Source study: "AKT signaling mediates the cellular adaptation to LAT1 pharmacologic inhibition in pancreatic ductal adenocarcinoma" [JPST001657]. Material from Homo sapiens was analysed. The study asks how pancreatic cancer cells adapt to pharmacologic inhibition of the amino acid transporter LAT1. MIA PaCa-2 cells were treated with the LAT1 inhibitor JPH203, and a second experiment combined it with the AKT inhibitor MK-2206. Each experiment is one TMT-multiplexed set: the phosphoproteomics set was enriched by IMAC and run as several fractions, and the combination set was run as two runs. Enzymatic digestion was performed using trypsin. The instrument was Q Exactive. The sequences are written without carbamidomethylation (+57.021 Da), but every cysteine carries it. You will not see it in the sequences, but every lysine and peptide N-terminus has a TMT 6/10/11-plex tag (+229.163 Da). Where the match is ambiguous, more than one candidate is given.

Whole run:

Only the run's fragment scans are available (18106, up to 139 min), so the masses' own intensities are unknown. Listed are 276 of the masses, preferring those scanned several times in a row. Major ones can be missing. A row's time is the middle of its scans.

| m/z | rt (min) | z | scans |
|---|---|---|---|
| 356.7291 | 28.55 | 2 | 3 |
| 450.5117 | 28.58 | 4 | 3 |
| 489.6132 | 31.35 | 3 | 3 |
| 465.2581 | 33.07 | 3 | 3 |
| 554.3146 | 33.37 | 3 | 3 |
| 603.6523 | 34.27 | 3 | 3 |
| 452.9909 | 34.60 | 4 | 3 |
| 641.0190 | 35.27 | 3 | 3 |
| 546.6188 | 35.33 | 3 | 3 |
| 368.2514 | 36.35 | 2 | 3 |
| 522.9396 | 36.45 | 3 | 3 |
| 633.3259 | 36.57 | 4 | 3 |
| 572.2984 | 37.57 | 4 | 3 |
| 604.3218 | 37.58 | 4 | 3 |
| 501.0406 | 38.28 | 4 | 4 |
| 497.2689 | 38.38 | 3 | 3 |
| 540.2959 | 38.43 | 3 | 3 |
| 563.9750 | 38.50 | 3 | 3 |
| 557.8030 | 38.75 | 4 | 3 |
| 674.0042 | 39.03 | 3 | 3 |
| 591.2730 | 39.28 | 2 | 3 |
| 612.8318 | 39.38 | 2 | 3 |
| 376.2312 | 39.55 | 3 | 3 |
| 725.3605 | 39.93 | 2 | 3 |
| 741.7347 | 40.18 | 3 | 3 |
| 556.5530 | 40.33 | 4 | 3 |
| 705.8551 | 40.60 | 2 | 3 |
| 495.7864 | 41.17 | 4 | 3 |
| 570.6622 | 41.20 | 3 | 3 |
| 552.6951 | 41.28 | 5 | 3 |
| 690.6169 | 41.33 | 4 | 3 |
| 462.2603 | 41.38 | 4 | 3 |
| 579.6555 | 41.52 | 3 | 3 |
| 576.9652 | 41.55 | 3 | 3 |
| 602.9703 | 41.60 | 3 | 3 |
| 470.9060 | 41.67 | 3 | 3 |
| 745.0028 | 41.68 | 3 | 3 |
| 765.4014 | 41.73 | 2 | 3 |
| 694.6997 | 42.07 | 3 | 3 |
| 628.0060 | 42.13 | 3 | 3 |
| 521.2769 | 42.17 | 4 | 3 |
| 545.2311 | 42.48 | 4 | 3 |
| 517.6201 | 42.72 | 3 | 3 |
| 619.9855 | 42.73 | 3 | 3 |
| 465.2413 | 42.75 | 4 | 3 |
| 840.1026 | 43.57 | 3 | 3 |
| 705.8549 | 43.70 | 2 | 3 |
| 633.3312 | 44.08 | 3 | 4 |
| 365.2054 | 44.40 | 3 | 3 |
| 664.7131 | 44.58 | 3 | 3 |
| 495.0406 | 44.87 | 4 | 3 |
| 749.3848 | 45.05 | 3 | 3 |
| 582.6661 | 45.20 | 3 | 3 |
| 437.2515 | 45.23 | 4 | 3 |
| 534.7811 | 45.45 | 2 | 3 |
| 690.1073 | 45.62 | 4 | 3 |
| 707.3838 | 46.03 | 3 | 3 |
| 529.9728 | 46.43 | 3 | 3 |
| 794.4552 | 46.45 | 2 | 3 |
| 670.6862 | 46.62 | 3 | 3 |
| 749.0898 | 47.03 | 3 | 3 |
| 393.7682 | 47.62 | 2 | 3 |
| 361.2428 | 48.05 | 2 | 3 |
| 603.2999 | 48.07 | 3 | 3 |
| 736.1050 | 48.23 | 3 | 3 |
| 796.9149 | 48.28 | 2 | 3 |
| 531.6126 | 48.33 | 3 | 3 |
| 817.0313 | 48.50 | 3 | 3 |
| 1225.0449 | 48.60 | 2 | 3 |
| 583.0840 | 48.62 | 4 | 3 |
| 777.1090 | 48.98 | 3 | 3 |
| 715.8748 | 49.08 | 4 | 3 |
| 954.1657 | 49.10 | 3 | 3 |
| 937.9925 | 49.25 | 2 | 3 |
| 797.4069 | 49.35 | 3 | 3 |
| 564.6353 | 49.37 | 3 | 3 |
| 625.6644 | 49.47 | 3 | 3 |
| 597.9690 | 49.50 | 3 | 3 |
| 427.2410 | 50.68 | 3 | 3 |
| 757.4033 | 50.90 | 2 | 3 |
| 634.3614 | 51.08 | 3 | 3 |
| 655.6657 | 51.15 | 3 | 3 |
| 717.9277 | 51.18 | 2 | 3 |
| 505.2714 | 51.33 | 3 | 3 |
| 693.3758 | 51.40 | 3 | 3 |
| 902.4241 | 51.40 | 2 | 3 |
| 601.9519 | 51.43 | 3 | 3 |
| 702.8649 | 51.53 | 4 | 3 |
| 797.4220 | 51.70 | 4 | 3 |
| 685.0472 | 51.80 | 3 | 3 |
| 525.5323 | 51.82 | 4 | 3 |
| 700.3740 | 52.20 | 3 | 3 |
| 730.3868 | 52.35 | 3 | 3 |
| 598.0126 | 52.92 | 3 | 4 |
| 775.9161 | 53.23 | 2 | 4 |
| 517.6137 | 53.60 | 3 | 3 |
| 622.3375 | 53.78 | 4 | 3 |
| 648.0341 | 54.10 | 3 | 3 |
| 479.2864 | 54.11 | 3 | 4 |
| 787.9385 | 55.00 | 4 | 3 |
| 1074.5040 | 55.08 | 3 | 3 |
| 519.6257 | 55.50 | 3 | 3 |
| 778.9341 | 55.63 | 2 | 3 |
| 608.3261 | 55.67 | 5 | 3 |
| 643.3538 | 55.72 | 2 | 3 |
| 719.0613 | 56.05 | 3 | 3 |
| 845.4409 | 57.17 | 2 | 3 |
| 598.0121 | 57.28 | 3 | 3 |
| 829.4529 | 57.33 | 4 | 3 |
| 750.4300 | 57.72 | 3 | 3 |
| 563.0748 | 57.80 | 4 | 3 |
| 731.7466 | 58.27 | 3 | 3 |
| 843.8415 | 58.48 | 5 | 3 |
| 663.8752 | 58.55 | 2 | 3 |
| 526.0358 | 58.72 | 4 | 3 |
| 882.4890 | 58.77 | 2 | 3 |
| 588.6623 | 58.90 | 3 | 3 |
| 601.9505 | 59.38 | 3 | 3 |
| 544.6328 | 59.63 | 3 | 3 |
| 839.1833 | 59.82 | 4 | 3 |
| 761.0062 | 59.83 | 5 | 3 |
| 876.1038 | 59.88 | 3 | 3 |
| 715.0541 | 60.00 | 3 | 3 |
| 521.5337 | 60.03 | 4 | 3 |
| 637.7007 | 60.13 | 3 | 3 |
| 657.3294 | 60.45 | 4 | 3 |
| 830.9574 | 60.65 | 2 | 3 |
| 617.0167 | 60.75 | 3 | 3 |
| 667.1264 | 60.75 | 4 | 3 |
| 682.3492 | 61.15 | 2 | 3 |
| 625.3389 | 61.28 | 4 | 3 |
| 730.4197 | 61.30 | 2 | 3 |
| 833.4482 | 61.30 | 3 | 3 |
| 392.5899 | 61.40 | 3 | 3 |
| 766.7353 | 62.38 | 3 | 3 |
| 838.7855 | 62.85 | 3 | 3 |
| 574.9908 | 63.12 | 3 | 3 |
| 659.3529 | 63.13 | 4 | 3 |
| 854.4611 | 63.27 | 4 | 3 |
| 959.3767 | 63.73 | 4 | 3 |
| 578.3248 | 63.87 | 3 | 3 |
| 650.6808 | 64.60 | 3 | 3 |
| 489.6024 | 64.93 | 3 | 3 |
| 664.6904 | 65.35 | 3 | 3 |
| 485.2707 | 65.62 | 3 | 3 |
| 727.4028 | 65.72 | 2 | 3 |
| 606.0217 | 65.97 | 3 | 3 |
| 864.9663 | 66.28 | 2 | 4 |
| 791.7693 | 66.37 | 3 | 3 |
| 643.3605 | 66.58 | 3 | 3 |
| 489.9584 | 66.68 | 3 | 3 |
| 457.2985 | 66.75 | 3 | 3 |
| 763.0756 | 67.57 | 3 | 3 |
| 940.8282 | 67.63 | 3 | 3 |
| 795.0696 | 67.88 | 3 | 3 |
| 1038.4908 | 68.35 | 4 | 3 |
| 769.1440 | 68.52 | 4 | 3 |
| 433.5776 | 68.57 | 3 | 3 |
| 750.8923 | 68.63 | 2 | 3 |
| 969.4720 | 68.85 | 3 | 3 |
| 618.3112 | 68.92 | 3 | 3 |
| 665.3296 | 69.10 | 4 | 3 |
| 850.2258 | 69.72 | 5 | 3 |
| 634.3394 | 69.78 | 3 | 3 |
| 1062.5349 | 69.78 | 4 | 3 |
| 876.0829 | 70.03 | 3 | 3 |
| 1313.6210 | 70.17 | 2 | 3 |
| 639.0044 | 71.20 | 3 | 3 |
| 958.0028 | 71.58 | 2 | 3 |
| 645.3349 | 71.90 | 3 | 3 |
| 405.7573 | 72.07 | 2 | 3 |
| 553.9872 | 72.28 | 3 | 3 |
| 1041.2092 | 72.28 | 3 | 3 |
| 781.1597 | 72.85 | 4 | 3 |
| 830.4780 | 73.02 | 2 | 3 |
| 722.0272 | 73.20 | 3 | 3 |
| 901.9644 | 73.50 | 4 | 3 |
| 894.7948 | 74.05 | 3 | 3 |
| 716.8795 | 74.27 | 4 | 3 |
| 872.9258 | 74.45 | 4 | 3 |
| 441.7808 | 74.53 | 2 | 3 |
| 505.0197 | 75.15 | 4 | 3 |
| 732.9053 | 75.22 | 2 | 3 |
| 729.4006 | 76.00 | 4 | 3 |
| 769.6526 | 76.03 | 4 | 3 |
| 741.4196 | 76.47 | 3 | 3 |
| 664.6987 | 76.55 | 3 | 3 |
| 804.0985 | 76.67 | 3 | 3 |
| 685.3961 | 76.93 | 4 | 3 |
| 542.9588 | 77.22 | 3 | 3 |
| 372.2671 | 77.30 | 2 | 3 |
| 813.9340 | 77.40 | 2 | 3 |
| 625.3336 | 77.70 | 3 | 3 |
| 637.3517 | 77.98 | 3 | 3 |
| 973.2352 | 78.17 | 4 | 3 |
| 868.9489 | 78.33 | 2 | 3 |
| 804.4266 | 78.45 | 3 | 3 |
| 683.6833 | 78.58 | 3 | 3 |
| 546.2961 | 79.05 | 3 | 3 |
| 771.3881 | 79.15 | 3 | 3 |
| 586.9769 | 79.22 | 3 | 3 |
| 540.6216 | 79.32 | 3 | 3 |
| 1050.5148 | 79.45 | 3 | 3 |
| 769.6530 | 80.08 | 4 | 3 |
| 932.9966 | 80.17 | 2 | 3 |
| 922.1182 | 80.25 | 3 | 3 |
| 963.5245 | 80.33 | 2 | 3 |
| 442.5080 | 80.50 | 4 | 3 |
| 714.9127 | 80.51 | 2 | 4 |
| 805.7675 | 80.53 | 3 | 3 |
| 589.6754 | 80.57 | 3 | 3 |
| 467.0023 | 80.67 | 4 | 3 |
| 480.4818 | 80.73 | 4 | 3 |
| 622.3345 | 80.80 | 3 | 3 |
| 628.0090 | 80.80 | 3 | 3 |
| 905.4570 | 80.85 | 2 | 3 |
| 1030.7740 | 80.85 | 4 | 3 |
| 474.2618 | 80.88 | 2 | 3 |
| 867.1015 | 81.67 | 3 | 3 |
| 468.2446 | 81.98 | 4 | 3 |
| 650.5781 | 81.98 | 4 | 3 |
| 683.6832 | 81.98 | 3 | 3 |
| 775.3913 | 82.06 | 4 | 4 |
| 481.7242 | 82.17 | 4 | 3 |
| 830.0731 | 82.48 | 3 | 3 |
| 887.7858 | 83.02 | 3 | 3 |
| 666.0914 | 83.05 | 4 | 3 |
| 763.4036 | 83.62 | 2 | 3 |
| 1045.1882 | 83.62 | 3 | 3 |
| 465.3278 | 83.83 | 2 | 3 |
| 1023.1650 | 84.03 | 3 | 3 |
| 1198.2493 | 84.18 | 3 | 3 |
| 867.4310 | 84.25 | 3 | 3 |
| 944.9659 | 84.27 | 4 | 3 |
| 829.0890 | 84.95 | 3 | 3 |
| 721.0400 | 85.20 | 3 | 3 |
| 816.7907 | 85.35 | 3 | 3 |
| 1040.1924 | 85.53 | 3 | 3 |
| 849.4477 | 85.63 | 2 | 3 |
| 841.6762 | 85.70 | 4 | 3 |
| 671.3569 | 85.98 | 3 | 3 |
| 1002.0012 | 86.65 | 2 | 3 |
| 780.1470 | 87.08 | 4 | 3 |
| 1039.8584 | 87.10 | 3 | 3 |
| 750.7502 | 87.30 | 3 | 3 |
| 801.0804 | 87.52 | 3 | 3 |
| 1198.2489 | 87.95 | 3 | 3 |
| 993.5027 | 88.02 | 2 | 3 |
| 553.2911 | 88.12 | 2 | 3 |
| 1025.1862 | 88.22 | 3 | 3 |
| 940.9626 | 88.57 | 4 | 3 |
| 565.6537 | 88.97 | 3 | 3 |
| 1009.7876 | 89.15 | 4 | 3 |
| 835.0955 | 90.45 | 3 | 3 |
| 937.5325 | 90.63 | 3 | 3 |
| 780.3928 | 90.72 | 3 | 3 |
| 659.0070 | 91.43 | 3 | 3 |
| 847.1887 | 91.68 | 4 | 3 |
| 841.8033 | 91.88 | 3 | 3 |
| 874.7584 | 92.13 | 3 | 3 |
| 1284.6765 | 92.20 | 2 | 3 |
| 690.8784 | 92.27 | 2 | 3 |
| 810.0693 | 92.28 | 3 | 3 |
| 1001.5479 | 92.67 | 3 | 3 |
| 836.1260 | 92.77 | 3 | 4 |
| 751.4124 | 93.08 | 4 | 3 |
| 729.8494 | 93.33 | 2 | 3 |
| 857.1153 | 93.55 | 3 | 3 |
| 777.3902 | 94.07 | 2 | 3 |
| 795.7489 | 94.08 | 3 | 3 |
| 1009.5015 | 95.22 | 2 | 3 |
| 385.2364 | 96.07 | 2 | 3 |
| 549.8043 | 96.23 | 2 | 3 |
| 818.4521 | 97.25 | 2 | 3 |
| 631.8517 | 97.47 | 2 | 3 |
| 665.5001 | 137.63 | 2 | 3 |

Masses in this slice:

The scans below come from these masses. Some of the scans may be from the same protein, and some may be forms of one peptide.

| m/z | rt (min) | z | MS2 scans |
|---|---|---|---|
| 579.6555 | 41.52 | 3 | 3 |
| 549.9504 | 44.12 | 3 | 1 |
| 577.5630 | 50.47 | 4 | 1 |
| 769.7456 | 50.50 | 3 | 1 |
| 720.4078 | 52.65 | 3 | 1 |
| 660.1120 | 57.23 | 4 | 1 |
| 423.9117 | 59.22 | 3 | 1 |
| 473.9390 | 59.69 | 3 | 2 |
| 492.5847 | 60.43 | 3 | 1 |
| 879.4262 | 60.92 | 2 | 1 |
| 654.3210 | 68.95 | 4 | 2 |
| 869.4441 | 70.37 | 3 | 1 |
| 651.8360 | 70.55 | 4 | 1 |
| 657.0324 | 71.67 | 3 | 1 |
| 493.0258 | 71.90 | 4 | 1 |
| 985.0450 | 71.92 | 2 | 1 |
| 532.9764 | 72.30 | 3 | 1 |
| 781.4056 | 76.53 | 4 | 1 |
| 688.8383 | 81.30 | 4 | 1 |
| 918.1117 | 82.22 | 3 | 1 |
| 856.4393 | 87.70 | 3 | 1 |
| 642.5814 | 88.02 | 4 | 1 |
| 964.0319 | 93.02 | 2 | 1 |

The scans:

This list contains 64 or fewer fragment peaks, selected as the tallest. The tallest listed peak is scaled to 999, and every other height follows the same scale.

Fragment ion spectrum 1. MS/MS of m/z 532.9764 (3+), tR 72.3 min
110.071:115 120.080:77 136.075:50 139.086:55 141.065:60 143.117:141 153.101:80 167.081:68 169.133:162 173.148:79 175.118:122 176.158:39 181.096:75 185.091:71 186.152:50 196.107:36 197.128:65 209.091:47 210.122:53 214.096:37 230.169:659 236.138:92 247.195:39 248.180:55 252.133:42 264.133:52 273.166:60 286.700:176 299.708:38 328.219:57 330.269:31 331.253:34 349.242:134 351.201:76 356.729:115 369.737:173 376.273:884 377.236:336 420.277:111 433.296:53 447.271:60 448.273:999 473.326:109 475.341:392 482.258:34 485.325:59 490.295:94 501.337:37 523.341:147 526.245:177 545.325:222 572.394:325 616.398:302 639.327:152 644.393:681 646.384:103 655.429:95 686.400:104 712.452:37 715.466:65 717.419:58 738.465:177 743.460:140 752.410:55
Peak labels: 376.273 (y1) | 475.341 (y2) | 572.394 (y3) | 286.700 (y3^2) | 377.236 (b1) | 448.273 (b2) | 545.325 (b3) | 644.393 (b4) | 743.460 (b5) | 655.429 (y4-H3PO4) | 328.219 (y4-H3PO4^2) | 349.242 (a1) | 420.277 (a2) | 616.398 (a4) | 715.466 (a5) | 169.133 (internal-PV-CO) | 197.128 (internal-PV) | 120.080 (immonium F) | 230.169 (intact tag)
Likeliest peptide: FAPVVTT(+79.97)PVK, probability 95%
From: Histone-lysine N-methyltransferase 2B (KMT2B, Q9UMN6)

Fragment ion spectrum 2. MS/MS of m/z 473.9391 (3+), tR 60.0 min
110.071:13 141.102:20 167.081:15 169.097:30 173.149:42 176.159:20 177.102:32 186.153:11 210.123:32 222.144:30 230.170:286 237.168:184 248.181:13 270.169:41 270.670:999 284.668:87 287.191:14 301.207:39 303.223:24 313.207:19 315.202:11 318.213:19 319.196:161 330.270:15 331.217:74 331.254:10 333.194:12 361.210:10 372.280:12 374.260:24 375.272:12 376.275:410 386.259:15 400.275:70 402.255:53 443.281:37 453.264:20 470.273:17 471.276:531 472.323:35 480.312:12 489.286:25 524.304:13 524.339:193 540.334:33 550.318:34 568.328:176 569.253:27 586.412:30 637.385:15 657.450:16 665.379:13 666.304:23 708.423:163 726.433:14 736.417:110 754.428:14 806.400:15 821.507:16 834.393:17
Peak labels: 376.275 (y1) | 237.168 (y2^2) | 586.412 (y3) | 657.450 (y4) | 331.217 (b1) | 402.255 (b2) | 569.253 (b3) | 666.304 (b4) | 834.393 (b6) | 471.276 (b3-H3PO4) | 568.328 (b4-H3PO4) | 665.379 (b5-H3PO4) | 736.417 (b6-H3PO4) | 303.223 (a1) | 374.260 (a2) | 806.400 (a6) | 230.170 (intact tag)
Likeliest peptide: TAS(+79.97)PPALPK, probability 99%
From: PR domain zinc finger protein 2 (PRDM2, Q13029)

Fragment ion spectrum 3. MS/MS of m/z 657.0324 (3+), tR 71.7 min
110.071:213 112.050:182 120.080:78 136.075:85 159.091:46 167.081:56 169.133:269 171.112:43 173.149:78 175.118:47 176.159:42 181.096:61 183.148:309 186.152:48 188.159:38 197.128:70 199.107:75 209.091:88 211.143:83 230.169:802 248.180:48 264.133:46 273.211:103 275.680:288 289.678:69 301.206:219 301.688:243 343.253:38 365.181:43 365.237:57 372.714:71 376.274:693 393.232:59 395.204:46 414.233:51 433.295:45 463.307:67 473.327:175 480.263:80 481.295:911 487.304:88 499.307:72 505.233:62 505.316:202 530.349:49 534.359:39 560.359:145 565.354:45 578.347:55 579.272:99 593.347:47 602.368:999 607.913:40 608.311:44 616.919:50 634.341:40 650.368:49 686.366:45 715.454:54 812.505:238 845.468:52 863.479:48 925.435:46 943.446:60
Peak labels: 376.274 (y1) | 505.316 (y2) | 602.368 (y3) | 301.688 (y3^2) | 715.454 (y4) | 812.505 (y5) | 301.206 (b1) | 579.272 (b3) | 487.304 (y2-H2O) | 481.295 (b3-H3PO4) | 578.347 (b4-H3PO4) | 863.479 (b7-H3PO4) | 943.446 (b7-H2O) | 273.211 (a1) | 169.133 (internal-PV-CO) | 171.112 (internal-TP-CO) | 181.096 (internal-TP-H2O) | 183.148 (internal-PL-CO) | 197.128 (internal-PV) | 199.107 (internal-TP) | 211.143 (internal-PL) | 230.169 (intact tag)
Likeliest peptide: APT(+79.97)PPSTPVPLPEK, probability 95%
From: Histone-lysine N-methyltransferase 2B (KMT2B, Q9UMN6)

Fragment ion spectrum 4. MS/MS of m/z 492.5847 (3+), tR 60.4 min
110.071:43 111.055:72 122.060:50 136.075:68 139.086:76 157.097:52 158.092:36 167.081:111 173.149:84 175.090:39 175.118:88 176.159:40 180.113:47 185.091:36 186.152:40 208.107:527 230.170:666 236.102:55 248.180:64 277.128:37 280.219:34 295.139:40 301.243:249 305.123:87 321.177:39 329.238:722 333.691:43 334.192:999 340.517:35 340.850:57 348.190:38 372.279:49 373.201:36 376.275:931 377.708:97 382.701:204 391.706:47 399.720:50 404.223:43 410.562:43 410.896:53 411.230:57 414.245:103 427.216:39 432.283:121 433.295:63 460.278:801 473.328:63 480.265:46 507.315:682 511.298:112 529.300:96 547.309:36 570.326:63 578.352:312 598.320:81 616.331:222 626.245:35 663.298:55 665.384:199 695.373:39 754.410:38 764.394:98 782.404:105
Peak labels: 376.275 (y1) | 507.315 (y2) | 578.352 (y3) | 665.384 (y4) | 329.238 (b1) | 460.278 (b2) | 547.309 (b3) | 529.300 (b3-H2O) | 616.331 (b4-H3PO4) | 301.243 (a1) | 432.283 (a2) | 157.097 (internal-PS-CO) | 167.081 (internal-PS-H2O) | 185.091 (internal-PS) | 230.170 (intact tag)
Likeliest peptide: VMSS(+79.97)PSAMK, probability 98%
From: BRCA1-associated RING domain protein 1 (BARD1, Q99728)

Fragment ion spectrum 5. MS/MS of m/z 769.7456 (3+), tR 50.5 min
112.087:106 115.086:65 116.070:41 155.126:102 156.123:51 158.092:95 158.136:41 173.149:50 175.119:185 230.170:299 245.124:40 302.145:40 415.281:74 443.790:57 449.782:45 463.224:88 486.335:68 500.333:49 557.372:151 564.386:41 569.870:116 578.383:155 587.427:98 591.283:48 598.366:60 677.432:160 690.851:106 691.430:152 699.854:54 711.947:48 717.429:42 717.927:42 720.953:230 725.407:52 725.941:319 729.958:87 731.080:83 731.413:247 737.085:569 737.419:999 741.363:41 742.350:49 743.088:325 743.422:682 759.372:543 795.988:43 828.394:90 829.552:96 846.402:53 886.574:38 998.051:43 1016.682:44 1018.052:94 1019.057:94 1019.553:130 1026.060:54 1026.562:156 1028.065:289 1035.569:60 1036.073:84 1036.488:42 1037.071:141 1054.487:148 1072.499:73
Peak labels: 175.119 (y1) | 463.224 (y5) | 591.283 (y6) | 759.372 (y8) | 587.427 (b1) | 829.552 (b3) | 415.281 (b3^2) | 886.574 (b4) | 443.790 (b4^2) | 500.333 (b5^2) | 578.383 (b6^2) | 691.430 (b8^2) | 158.092 (y1-NH3) | 245.124 (y2-NH3) | 302.145 (y3-NH3) | 741.363 (y8-H2O) | 742.350 (y8-NH3) | 828.394 (y9-H3PO4) | 1054.487 (y11-H3PO4) | 690.851 (y14-H3PO4^2) | 569.870 (b6-NH3^2) | 725.941 (b9-H3PO4^2) | 737.085 (precursor-H3PO4^3) | 112.087 (immonium R-NH3) | 230.170 (intact tag) | 737.419 (precursor-H3PO4^3 M+1)
Likeliest peptide: KLEGIRPES(+79.97)PAQGSGSR, probability 99%
From: Paladin (PALD1, Q9ULE6)

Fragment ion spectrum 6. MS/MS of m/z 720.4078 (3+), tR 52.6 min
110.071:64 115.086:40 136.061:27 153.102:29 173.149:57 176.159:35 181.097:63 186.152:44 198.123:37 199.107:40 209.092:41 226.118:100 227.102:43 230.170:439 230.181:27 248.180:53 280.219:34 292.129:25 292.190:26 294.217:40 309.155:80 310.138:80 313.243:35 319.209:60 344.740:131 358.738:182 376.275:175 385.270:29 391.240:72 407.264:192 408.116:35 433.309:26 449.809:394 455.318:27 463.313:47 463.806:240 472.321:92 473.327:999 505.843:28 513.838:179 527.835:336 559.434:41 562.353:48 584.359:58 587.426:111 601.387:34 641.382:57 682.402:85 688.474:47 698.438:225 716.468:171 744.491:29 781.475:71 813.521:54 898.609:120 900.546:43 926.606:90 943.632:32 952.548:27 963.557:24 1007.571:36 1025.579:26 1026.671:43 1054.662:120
Peak labels: 376.275 (y1) | 473.327 (y2) | 601.387 (y3) | 698.438 (y4) | 587.426 (b1) | 294.217 (b1^2) | 716.468 (b2) | 358.738 (b2^2) | 813.521 (b3) | 407.264 (b3^2) | 926.606 (b4) | 463.806 (b4^2) | 1054.662 (b5) | 527.835 (b5^2) | 455.318 (y2-H2O) | 584.359 (y3-NH3) | 781.475 (y5-H3PO4) | 391.240 (y5-H3PO4^2) | 1007.571 (y7-H3PO4) | 682.402 (b8-H3PO4^2) | 559.434 (a1) | 688.474 (a2) | 898.609 (a4) | 1026.671 (a5) | 198.123 (internal-QP-CO) | 199.107 (internal-EP-CO) | 209.092 (internal-EP-H2O) | 226.118 (internal-QP) | 227.102 (internal-EP) | 408.116 (internal-PET(+79.97)) | 230.170 (intact tag)
Likeliest peptide: KEPIQPET(+79.97)PQPK, probability 99%
From: DNA primase large subunit (PRIM2, P49643)

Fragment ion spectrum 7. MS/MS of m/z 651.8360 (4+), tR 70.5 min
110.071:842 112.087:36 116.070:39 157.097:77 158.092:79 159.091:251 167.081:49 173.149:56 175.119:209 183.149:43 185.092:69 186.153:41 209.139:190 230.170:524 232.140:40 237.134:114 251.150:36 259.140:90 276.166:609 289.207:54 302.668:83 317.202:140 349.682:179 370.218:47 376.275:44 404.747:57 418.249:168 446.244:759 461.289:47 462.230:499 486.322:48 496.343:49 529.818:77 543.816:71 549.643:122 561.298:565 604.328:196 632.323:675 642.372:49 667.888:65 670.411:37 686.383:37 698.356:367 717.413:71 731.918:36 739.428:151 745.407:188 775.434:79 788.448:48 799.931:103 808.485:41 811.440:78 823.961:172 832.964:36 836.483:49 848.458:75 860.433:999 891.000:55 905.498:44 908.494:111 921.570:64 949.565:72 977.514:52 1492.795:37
Peak labels: 175.119 (y1) | 276.166 (y2) | 462.230 (y4) | 561.298 (y5) | 698.356 (y6) | 349.682 (y6^2) | 811.440 (y7) | 908.494 (y8) | 317.202 (b1) | 446.244 (b2) | 632.323 (b3) | 745.407 (b4) | 860.433 (b5) | 158.092 (y1-NH3) | 259.140 (y2-NH3) | 977.514 (y9-H3PO4) | 667.888 (y10-H3PO4^2) | 731.918 (y11-H3PO4^2) | 775.434 (y12-H3PO4^2) | 823.961 (y13-H3PO4^2) | 799.931 (b10-H3PO4^2) | 848.458 (b11-H3PO4^2) | 289.207 (a1) | 418.249 (a2) | 604.328 (a3) | 717.413 (a4) | 157.097 (internal-VG) | 167.081 (internal-PS-H2O) | 185.092 (internal-PS) | 209.139 (internal-HV-CO) | 237.134 (internal-HV) | 251.150 (internal-LH) | 486.322 (internal-QK) | 670.411 (internal-PSQK) | 110.071 (immonium H) | 112.087 (immonium R-NH3) | 159.091 (immonium W) | 230.170 (intact tag)
Likeliest peptide: SEWLDPSQKS(+79.97)PLHVGETR, probability 99%
From: Transcription intermediary factor 1-alpha (TRIM24, O15164)

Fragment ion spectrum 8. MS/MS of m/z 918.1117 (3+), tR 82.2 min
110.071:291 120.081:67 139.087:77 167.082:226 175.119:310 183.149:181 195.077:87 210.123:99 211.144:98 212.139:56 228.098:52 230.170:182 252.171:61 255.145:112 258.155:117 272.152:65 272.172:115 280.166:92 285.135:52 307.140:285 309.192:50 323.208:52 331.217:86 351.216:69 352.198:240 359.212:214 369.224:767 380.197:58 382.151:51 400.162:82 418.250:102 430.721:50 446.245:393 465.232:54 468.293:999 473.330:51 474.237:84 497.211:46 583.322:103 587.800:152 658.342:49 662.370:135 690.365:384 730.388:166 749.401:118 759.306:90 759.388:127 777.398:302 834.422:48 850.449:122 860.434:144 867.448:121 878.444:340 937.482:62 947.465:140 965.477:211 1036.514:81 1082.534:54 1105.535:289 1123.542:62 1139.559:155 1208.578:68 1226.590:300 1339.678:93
Peak labels: 175.119 (y1) | 272.172 (y2) | 369.224 (y3) | 468.293 (y4) | 583.322 (y5) | 730.388 (y6) | 867.448 (y7) | 1082.534 (y9) | 1139.559 (y10) | 1226.590 (y11) | 1339.678 (y12) | 359.212 (b1) | 446.245 (b2) | 690.365 (b4) | 777.398 (b5) | 878.444 (b6) | 965.477 (b7) | 1036.514 (b8) | 255.145 (y2-NH3) | 351.216 (y3-H2O) | 352.198 (y3-NH3) | 1208.578 (y11-H2O) | 759.388 (b5-H2O) | 860.434 (b6-H2O) | 947.465 (b7-H2O) | 331.217 (a1) | 418.250 (a2) | 662.370 (a4) | 749.401 (a5) | 850.449 (a6) | 937.482 (a7) | 183.149 (internal-PL-CO) | 211.144 (internal-PL) | 285.135 (internal-HF) | 400.162 (internal-HFD) | 110.071 (immonium H) | 120.081 (immonium F) | 230.170 (intact tag)
Likeliest peptide: ESPFSTSAS(+79.97)PLLSGSQHFDVPPR, probability 98%
From: Exportin-1 (XPO1, O14980)

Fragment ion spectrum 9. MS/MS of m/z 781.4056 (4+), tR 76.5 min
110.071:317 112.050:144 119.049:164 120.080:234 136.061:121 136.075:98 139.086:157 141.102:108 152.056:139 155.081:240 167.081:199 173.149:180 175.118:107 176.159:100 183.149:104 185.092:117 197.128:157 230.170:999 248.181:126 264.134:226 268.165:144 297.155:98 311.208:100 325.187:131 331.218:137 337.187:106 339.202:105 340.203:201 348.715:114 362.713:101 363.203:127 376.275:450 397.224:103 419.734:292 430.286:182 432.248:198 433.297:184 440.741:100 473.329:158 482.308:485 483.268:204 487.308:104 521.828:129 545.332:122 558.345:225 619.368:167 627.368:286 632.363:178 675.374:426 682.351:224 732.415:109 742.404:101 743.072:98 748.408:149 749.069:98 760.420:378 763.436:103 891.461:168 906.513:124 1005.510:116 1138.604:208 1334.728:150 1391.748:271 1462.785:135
Peak labels: 175.118 (y1) | 482.308 (y4) | 619.368 (y5) | 906.513 (y8) | 1138.604 (y10) | 1334.728 (y12) | 1391.748 (y13) | 1462.785 (y14) | 331.218 (b1) | 430.286 (b2) | 558.345 (b3) | 627.368 (b4-H3PO4) | 268.165 (internal-PGL) | 325.187 (internal-AGPV) | 339.202 (internal-PGLA) | 110.071 (immonium H) | 230.170 (intact tag)
Likeliest peptide: TVQS(+79.97)PNSSVPSPGLAGPVTMTSVHPPIR, probability 90%
From: Transcription intermediary factor 1-alpha (TRIM24, O15164)

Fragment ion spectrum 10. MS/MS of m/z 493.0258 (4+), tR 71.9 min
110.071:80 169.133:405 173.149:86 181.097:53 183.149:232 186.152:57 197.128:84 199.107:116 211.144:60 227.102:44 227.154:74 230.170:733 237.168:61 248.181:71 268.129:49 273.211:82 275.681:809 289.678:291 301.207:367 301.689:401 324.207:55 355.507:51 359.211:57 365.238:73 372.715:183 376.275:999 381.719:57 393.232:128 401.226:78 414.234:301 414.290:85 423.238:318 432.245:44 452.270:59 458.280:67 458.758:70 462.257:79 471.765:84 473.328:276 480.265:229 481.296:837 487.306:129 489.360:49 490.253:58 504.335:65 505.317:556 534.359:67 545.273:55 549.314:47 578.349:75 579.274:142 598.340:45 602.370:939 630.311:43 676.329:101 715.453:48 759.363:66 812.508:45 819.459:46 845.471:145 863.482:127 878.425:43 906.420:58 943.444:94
The same neutral mass as scan 3, at another charge and at about the same time. Shared peaks include scan 3's b1, b3, y1, y2, y3, y3^2, y4 and y5.
Peak labels: 376.275 (y1) | 505.317 (y2) | 602.370 (y3) | 301.689 (y3^2) | 715.453 (y4) | 812.508 (y5) | 301.207 (b1) | 579.274 (b3) | 676.329 (b4) | 487.306 (y2-H2O) | 481.296 (b3-H3PO4) | 578.349 (b4-H3PO4) | 863.482 (b7-H3PO4) | 943.444 (b7-H2O) | 273.211 (a1) | 169.133 (internal-PV-CO) | 181.097 (internal-TP-H2O) | 183.149 (internal-PL-CO) | 197.128 (internal-PV) | 199.107 (internal-TP) | 211.144 (internal-PL) | 227.102 (internal-PE) | 230.170 (intact tag)
Likeliest peptide: APT(+79.97)PPSTPVPLPEK, probability 99%
From: Histone-lysine N-methyltransferase 2B (KMT2B, Q9UMN6)

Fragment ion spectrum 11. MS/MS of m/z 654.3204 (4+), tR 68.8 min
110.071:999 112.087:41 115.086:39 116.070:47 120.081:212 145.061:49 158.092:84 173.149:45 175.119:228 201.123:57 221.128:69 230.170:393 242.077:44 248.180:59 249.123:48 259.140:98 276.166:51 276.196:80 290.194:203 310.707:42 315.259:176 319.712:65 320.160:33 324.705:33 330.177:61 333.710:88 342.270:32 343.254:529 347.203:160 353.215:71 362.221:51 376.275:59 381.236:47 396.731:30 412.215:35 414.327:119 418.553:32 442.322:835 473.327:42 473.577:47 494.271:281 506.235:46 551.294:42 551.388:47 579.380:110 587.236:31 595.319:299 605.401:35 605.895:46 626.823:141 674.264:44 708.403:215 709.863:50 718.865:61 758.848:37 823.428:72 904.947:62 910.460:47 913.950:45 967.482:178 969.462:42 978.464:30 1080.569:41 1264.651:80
Peak labels: 175.119 (y1) | 276.166 (y2) | 347.203 (y3) | 494.271 (y4) | 595.319 (y5) | 708.403 (y6) | 823.428 (y7) | 412.215 (y7^2) | 910.460 (y8) | 967.482 (y9) | 1080.569 (y10) | 1264.651 (y12) | 343.254 (b1) | 442.322 (b2) | 579.380 (b3) | 290.194 (b3^2) | 333.710 (b4^2) | 362.221 (b5^2) | 158.092 (y1-NH3) | 259.140 (y2-NH3) | 330.177 (y3-NH3) | 969.462 (y19-H3PO4^2) | 324.705 (b4-H2O^2) | 353.215 (b5-H2O^2) | 396.731 (b6-H2O^2) | 626.823 (b10-H3PO4^2) | 718.865 (b12-H3PO4^2) | 758.848 (b12-H2O^2) | 904.947 (b16-H3PO4^2) | 315.259 (a1) | 414.327 (a2) | 551.388 (a3) | 145.061 (internal-SG) | 201.123 (internal-SL) | 221.128 (internal-TF-CO) | 249.123 (internal-TF) | 320.160 (internal-TFA) | 110.071 (immonium H) | 112.087 (immonium R-NH3) | 120.081 (immonium F) | 230.170 (intact tag)
Likeliest peptide: LVHSGSGCRS(+79.97)PSLGSDLTFATR, probability 40% / LVHS(+79.97)GSGCRSPSLGSDLTFATR, probability 30% / LVHSGS(+79.97)GCRSPSLGSDLTFATR, probability 25%
From: Beta-2-syntrophin (SNTB2, Q13425)

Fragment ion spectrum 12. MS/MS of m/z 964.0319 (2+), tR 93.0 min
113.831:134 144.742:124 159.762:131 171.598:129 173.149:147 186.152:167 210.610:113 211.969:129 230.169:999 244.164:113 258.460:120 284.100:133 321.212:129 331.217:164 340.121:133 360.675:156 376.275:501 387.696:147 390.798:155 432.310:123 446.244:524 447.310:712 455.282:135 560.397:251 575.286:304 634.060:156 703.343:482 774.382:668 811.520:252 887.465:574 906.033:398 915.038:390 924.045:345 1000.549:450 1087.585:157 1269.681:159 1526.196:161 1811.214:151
Peak labels: 376.275 (y1) | 447.310 (y2) | 560.397 (y3) | 331.217 (b1) | 446.244 (b2) | 575.286 (b3) | 703.343 (b4) | 774.382 (b5) | 887.465 (b6) | 1000.549 (b7) | 1087.585 (b8) | 1269.681 (b10-H3PO4) | 915.038 (precursor-H3PO4^2) | 230.169 (intact tag)
Likeliest peptide: TDEQALLSS(+79.97)ILAK, probability 95% / TDEQALLS(+79.97)SILAK, probability 5%
From: Ragulator complex protein LAMTOR1 (LAMTOR1, Q6IAA8)

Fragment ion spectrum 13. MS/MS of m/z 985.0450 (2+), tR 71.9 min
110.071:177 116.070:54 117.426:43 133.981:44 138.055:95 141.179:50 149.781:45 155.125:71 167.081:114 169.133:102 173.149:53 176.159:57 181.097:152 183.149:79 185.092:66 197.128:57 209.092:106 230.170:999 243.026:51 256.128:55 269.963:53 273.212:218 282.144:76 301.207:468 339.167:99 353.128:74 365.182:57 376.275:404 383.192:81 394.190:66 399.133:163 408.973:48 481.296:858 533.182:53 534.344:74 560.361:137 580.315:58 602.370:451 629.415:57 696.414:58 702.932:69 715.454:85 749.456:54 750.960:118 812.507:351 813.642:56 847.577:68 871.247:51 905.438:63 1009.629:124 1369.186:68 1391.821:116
Same neutral mass as scan 3, in a different charge state and at about the same time. Recurring here: that scan's b1, y1, y3, y4 and y5.
Peak labels: 376.275 (y1) | 602.370 (y3) | 715.454 (y4) | 812.507 (y5) | 301.207 (b1) | 481.296 (b3-H3PO4) | 273.212 (a1) | 282.144 (internal-PPS) | 383.192 (internal-PPST) | 230.170 (intact tag)
Likeliest peptide: APT(+79.97)PPSTPVPLPEK, probability 80% / APTPPST(+79.97)PVPLPEK, probability 5% / anything else, probability 15%
From: Histone-lysine N-methyltransferase 2B (KMT2B, Q9UMN6)

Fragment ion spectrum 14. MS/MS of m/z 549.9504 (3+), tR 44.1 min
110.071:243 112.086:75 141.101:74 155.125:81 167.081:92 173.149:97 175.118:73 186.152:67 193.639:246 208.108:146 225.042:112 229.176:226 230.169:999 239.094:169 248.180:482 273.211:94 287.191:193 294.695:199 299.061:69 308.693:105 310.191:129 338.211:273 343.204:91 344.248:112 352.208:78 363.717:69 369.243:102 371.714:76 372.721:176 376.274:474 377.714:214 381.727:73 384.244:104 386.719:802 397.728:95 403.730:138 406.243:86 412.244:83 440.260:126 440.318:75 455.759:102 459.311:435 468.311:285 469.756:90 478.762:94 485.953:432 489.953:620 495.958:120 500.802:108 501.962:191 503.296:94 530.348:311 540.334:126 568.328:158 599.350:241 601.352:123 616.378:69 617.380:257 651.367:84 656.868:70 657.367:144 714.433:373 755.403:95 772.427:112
Peak labels: 376.274 (y1) | 193.639 (b1^2) | 616.378 (b3) | 308.693 (b3^2) | 352.208 (b4^2) | 459.311 (y2-CH4SO) | 530.348 (y3-CH4SO) | 617.380 (y4-CH4SO) | 714.433 (y5-CH4SO) | 468.311 (b2-NH3) | 599.350 (b3-NH3) | 343.204 (b4-H2O^2) | 772.427 (b5-H3PO4) | 386.719 (b5-H3PO4^2) | 478.762 (b7-H3PO4^2) | 112.086 (immonium R-NH3) | 230.169 (intact tag)
Likeliest peptide: RVMSS(+79.97)PSAM(+15.99)K, probability 70% / RVMS(+79.97)SPSAM(+15.99)K, probability 25%
From: BRCA1-associated RING domain protein 1 (BARD1, Q99728)

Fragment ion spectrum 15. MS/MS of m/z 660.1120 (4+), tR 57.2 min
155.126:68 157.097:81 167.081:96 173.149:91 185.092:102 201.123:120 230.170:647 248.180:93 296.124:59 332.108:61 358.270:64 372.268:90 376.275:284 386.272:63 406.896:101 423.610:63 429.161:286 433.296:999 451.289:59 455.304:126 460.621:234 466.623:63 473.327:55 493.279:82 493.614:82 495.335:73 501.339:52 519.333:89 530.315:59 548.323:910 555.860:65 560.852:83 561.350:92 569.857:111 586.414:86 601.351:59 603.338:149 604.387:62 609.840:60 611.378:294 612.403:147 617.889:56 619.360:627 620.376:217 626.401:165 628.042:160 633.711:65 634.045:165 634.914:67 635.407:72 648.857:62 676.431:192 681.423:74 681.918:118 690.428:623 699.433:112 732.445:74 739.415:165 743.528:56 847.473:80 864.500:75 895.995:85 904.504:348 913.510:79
Peak labels: 376.275 (y1) | 433.296 (y2) | 548.323 (y3) | 619.360 (y4) | 732.445 (y5) | 847.473 (y6) | 386.272 (b1) | 743.528 (b2) | 372.268 (b2^2) | 739.415 (b8^2) | 493.279 (b8^3) | 530.315 (y3-H2O) | 601.351 (y4-H2O) | 455.304 (b4-H3PO4^2) | 519.333 (b5-H3PO4^2) | 569.857 (b6-H3PO4^2) | 609.840 (b6-H2O^2) | 626.401 (b7-H3PO4^2) | 690.428 (b8-H3PO4^2) | 904.504 (b12-H3PO4^2) | 157.097 (internal-PS-CO) | 167.081 (internal-PS-H2O) | 185.092 (internal-PS) | 332.108 (internal-SED) | 429.161 (internal-PSED) | 230.170 (intact tag) | 493.614 (b8^3 M+1)
Likeliest peptide: RKPS(+79.97)QTLQPSEDLADGK, probability 98%
From: PR domain zinc finger protein 2 (PRDM2, Q13029)

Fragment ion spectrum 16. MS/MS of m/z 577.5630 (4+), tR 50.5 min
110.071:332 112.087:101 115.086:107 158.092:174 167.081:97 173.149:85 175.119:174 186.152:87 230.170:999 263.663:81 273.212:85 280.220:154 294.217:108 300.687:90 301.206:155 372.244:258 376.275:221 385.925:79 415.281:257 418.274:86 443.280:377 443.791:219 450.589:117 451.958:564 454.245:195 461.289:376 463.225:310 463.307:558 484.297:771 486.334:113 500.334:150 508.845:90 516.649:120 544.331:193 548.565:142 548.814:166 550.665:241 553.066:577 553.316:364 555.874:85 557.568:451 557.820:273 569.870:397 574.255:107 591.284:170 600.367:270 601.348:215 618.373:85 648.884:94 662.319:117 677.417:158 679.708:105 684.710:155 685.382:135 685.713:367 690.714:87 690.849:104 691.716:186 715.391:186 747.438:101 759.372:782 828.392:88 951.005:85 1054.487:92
Same neutral mass as scan 5, at another charge and at about the same time. The peaks in common include that scan's b3^2, b4^2, b5^2, y1, y5, y6 and y8.
Peak labels: 175.119 (y1) | 463.225 (y5) | 591.284 (y6) | 662.319 (y7) | 759.372 (y8) | 294.217 (b1^2) | 415.281 (b3^2) | 443.791 (b4^2) | 500.334 (b5^2) | 385.925 (b6^3) | 418.274 (b7^3) | 461.289 (b8^3) | 158.092 (y1-NH3) | 574.255 (y6-NH3) | 828.392 (y9-H3PO4) | 1054.487 (y11-H3PO4) | 690.849 (y14-H3PO4^2) | 569.870 (b6-NH3^2) | 553.066 (precursor-H3PO4^4) | 112.087 (immonium R-NH3) | 230.170 (intact tag) | 553.316 (precursor-H3PO4^4 M+1)
Likeliest peptide: KLEGIRPES(+79.97)PAQGSGSR, probability 99%
From: Paladin (PALD1, Q9ULE6)

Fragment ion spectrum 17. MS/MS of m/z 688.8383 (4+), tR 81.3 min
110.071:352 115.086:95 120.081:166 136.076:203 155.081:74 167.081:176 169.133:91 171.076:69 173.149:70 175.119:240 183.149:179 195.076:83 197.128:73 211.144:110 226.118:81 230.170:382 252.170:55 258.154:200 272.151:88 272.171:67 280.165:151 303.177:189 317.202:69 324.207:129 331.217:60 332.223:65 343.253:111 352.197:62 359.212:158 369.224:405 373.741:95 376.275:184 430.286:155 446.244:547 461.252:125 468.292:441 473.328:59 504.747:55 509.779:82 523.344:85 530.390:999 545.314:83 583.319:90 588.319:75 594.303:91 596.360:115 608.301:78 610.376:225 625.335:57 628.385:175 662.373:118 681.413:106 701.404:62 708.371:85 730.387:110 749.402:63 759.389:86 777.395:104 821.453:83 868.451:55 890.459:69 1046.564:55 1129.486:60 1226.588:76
Peak labels: 175.119 (y1) | 272.171 (y2) | 369.224 (y3) | 468.292 (y4) | 583.319 (y5) | 730.387 (y6) | 1226.588 (y11) | 359.212 (b1) | 446.244 (b2) | 777.395 (b5) | 352.197 (y3-NH3) | 759.389 (b5-H2O) | 331.217 (a1) | 749.402 (a5) | 110.071 (immonium H) | 120.081 (immonium F) | 230.170 (intact tag)
Likeliest peptide: ESPFSTSAS(+79.97)PLLSGSQHFDVPPR, probability 45% / ESPFSTS(+79.97)ASPLLSGSQHFDVPPR, probability 20% / ESPFST(+79.97)SASPLLSGSQHFDVPPR, probability 15% / anything else, probability 20%
From: Exportin-1 (XPO1, O14980)

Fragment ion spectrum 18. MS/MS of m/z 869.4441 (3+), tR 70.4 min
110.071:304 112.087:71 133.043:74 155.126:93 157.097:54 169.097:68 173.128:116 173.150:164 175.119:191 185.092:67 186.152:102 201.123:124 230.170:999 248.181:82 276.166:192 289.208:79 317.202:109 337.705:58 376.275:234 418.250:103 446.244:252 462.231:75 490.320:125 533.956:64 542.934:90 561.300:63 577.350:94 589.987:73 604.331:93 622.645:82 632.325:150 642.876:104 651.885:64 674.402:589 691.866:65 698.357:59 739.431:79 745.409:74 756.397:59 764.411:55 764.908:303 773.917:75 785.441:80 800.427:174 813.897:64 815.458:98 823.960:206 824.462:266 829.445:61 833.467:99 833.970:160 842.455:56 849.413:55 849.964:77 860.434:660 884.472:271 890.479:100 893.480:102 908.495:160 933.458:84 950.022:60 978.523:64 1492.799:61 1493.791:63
Peak labels: 175.119 (y1) | 276.166 (y2) | 462.231 (y4) | 561.300 (y5) | 698.357 (y6) | 908.495 (y8) | 317.202 (b1) | 446.244 (b2) | 632.325 (b3) | 745.409 (b4) | 860.434 (b5) | 890.479 (y8-H2O) | 823.960 (y13-H3PO4^2) | 289.208 (a1) | 418.250 (a2) | 604.331 (a3) | 110.071 (immonium H) | 112.087 (immonium R-NH3) | 230.170 (intact tag) | 824.462 (y13-H3PO4^2 M+1)
Likeliest peptide: SEWLDPSQKS(+79.97)PLHVGETR picked at isotope +2, probability 70% / SEWLDPS(+79.97)QKSPLHVGETR picked at isotope +2, probability 20% / SEWLDPS(+79.97)Q(+0.98)KSPLHVGETR picked at isotope +1, probability 10%
From: Transcription intermediary factor 1-alpha (TRIM24, O15164)

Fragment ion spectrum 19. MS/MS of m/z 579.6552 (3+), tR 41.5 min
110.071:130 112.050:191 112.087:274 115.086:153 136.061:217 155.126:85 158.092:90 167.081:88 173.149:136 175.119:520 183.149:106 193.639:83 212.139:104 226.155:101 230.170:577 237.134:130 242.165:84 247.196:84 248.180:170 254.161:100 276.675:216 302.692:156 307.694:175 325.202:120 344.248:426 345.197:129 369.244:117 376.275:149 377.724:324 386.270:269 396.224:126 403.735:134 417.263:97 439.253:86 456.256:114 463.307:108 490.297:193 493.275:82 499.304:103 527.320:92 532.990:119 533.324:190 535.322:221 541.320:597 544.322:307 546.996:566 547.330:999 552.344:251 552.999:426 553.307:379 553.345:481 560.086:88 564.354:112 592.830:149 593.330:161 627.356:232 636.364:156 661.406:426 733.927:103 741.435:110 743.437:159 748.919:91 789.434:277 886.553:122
Peak labels: 175.119 (y1) | 456.256 (y4) | 553.307 (y5) | 403.735 (y7^2) | 439.253 (y8^2) | 544.322 (y10^2) | 386.270 (b1) | 193.639 (b1^2) | 242.165 (b2^2) | 592.830 (b8^2) | 158.092 (y1-NH3) | 789.434 (y7-NH3) | 627.356 (y12-H3PO4^2) | 552.344 (b3-H3PO4) | 276.675 (b3-H3PO4^2) | 325.202 (b4-H3PO4^2) | 417.263 (b6-H3PO4^2) | 546.996 (precursor-H3PO4^3) | 112.087 (immonium R-NH3) | 230.170 (intact tag) | 547.330 (precursor-H3PO4^3 M+1) | 593.330 (b8^2 M+1)
Likeliest peptide: RPS(+79.97)PLAPRPPPSR, probability 99%
From: Histone-lysine N-methyltransferase 2B (KMT2B, Q9UMN6)

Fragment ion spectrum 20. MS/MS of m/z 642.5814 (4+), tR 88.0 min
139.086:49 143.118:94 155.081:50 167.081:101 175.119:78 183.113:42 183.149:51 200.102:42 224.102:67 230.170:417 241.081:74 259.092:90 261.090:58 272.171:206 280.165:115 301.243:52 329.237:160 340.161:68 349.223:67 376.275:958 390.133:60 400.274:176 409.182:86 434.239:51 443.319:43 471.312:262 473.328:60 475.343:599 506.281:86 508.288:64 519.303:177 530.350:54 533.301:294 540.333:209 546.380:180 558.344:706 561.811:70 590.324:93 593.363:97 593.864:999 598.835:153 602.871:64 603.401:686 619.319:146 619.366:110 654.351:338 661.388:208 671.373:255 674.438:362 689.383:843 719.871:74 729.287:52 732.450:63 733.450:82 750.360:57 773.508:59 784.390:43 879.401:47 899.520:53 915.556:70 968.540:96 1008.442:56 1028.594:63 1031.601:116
Peak labels: 376.275 (y1) | 475.343 (y2) | 546.380 (y3) | 603.401 (y4) | 674.438 (y5) | 773.508 (y6) | 329.237 (b1) | 400.274 (b2) | 471.312 (b3) | 558.344 (b4) | 689.383 (b5) | 899.520 (b7) | 540.333 (b4-H2O) | 671.373 (b5-H2O) | 968.540 (b8-H3PO4) | 301.243 (a1) | 443.319 (a3) | 530.350 (a4) | 661.388 (a5) | 155.081 (internal-PG) | 200.102 (internal-AGA) | 241.081 (internal-EE-H2O) | 259.092 (internal-EE) | 261.090 (internal-ME) | 340.161 (internal-PGGQ) | 390.133 (internal-MEE) | 230.170 (intact tag)
Likeliest peptide: VAASMPLS(+79.97)PGGQMEEVAGAVK, probability 99%
From: Histone-lysine N-methyltransferase 2B (KMT2B, Q9UMN6)

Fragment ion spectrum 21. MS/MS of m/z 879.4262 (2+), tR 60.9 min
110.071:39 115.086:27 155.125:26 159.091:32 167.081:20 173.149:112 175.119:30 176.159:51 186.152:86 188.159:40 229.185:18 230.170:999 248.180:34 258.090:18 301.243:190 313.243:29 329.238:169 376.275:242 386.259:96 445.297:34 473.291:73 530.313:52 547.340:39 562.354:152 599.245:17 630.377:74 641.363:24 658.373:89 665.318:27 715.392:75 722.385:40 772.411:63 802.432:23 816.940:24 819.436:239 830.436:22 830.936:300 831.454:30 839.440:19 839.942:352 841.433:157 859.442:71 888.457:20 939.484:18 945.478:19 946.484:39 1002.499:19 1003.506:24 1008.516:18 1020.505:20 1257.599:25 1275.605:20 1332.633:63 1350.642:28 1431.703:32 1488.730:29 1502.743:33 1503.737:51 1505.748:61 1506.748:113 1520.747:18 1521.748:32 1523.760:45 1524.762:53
Peak labels: 376.275 (y1) | 562.354 (y2) | 722.385 (y3) | 819.436 (y4) | 329.238 (b1) | 386.259 (b2) | 473.291 (b3) | 530.313 (b4) | 658.373 (b5) | 715.392 (b6) | 772.411 (b7) | 888.457 (y5-H3PO4) | 945.478 (y6-H3PO4) | 1002.499 (y7-H3PO4) | 841.433 (b8-H3PO4) | 301.243 (a1) | 445.297 (a3) | 630.377 (a5) | 830.436 (precursor-H3PO4^2) | 159.091 (immonium W) | 230.170 (intact tag)
Likeliest peptide: VGSGQGGS(+79.97)PCWK, probability 99%
From: Histone-lysine N-methyltransferase 2B (KMT2B, Q9UMN6)

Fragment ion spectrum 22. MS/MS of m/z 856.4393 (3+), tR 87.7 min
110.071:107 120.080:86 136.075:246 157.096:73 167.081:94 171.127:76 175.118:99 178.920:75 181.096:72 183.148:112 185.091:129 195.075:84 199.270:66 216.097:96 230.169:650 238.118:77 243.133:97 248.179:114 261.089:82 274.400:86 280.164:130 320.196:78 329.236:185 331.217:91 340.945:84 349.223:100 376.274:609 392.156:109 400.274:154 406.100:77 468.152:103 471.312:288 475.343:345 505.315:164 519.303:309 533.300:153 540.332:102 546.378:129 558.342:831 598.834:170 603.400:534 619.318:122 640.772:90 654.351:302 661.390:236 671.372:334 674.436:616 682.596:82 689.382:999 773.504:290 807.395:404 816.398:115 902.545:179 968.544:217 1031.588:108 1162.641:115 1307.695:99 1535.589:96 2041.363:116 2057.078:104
Same neutral mass as scan 20, at another charge and at about the same time. Shared peaks include that scan's b4, b5, y1, y2, y3, y4, y5 and y6.
Peak labels: 376.274 (y1) | 475.343 (y2) | 546.378 (y3) | 603.400 (y4) | 674.436 (y5) | 773.504 (y6) | 902.545 (y7) | 1031.588 (y8) | 329.236 (b1) | 400.274 (b2) | 471.312 (b3) | 558.342 (b4) | 689.382 (b5) | 540.332 (b4-H2O) | 671.372 (b5-H2O) | 968.544 (b8-H3PO4) | 1307.695 (b12-H3PO4) | 661.390 (a5) | 261.089 (internal-ME) | 230.169 (intact tag)
Likeliest peptide: VAASMPLS(+79.97)PGGQMEEVAGAVK, probability 99%
From: Histone-lysine N-methyltransferase 2B (KMT2B, Q9UMN6)

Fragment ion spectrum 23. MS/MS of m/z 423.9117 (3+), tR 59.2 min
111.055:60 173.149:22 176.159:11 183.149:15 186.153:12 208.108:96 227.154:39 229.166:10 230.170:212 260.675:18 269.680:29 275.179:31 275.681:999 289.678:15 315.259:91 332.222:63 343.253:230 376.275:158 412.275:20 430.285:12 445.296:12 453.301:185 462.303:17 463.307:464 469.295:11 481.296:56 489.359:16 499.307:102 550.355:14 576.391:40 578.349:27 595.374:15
Peak labels: 376.275 (y1) | 463.307 (y2) | 576.391 (y3) | 343.253 (b1) | 430.285 (b2) | 445.296 (y2-H2O) | 412.275 (b2-H2O) | 499.307 (b3-H3PO4) | 315.259 (a1) | 230.170 (intact tag)
Likeliest peptide: LSS(+79.97)PISK, probability 90% / LSS(+79.97)PLSK, probability 5%
From: BRCA1-associated RING domain protein 1 (BARD1, Q99728) (or a close relative)

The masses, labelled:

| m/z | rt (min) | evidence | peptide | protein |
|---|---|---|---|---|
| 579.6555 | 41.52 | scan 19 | RPS(+79.97)PLAPRPPPSR | KMT2B |
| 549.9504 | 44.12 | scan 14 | RVMSS(+79.97)PSAM(+15.99)K (site uncertain) | BARD1 |
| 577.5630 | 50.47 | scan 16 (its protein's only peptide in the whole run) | KLEGIRPES(+79.97)PAQGSGSR | PALD1 (rests on one peptide) |
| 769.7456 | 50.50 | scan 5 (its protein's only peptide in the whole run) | KLEGIRPES(+79.97)PAQGSGSR | PALD1 (rests on one peptide) |
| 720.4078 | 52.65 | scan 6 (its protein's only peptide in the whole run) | KEPIQPET(+79.97)PQPK | PRIM2 (rests on one peptide) |
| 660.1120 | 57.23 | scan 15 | RKPS(+79.97)QTLQPSEDLADGK | PRDM2 |
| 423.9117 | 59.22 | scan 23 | LSS(+79.97)PISK | BARD1 (or a close relative) |
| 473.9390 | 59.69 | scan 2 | TAS(+79.97)PPALPK | PRDM2 |
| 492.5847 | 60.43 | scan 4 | VMSS(+79.97)PSAMK | BARD1 |
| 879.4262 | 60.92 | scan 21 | VGSGQGGS(+79.97)PCWK | KMT2B |
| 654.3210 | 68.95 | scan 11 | LVHSGSGCRS(+79.97)PSLGSDLTFATR (site uncertain) | SNTB2 |
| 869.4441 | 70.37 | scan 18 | SEWLDPSQKS(+79.97)PLHVGETR picked at isotope +2 (modification uncertain) | TRIM24 |
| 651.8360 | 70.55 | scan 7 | SEWLDPSQKS(+79.97)PLHVGETR | TRIM24 |
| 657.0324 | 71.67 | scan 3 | APT(+79.97)PPSTPVPLPEK | KMT2B |
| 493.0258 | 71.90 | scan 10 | APT(+79.97)PPSTPVPLPEK | KMT2B |
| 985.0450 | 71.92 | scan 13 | APT(+79.97)PPSTPVPLPEK (site uncertain) | KMT2B |
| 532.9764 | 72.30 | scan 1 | FAPVVTT(+79.97)PVK | KMT2B |
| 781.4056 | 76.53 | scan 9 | TVQS(+79.97)PNSSVPSPGLAGPVTMTSVHPPIR | TRIM24 |
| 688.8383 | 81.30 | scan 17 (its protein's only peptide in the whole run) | ESPFSTSAS(+79.97)PLLSGSQHFDVPPR (site uncertain) | XPO1 (rests on one peptide) |
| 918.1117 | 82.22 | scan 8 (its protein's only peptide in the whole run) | ESPFSTSAS(+79.97)PLLSGSQHFDVPPR | XPO1 (rests on one peptide) |
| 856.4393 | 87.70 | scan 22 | VAASMPLS(+79.97)PGGQMEEVAGAVK | KMT2B |
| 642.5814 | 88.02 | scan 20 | VAASMPLS(+79.97)PGGQMEEVAGAVK | KMT2B |
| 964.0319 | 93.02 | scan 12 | TDEQALLSS(+79.97)ILAK (site uncertain) | LAMTOR1 |

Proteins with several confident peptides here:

- Scans 1, 3, 10, 13, 19, 20, 21 and 22: 5 peptides of Histone-lysine N-methyltransferase 2B (KMT2B, Q9UMN6). These scans cover residues 344-355, 586-599, 707-716, 814-834 and 1915-1927 of its 2715 residues.
- Scans 2 and 15: 2 peptides of PR domain zinc finger protein 2 (PRDM2, Q13029). These scans cover residues 418-434 and 641-649 of its 1718 residues.
- Scans 4, 14 and 23: 3 peptides of BRCA1-associated RING domain protein 1 (BARD1, Q99728). These scans cover residues 328-334 and 406-415 of its 777 residues. 1 of the peptides could also come from a close relative.
- Scans 7, 9 and 18: 2 peptides of Transcription intermediary factor 1-alpha (TRIM24, O15164). These scans cover residues 657-684 and 802-819 of its 1050 residues.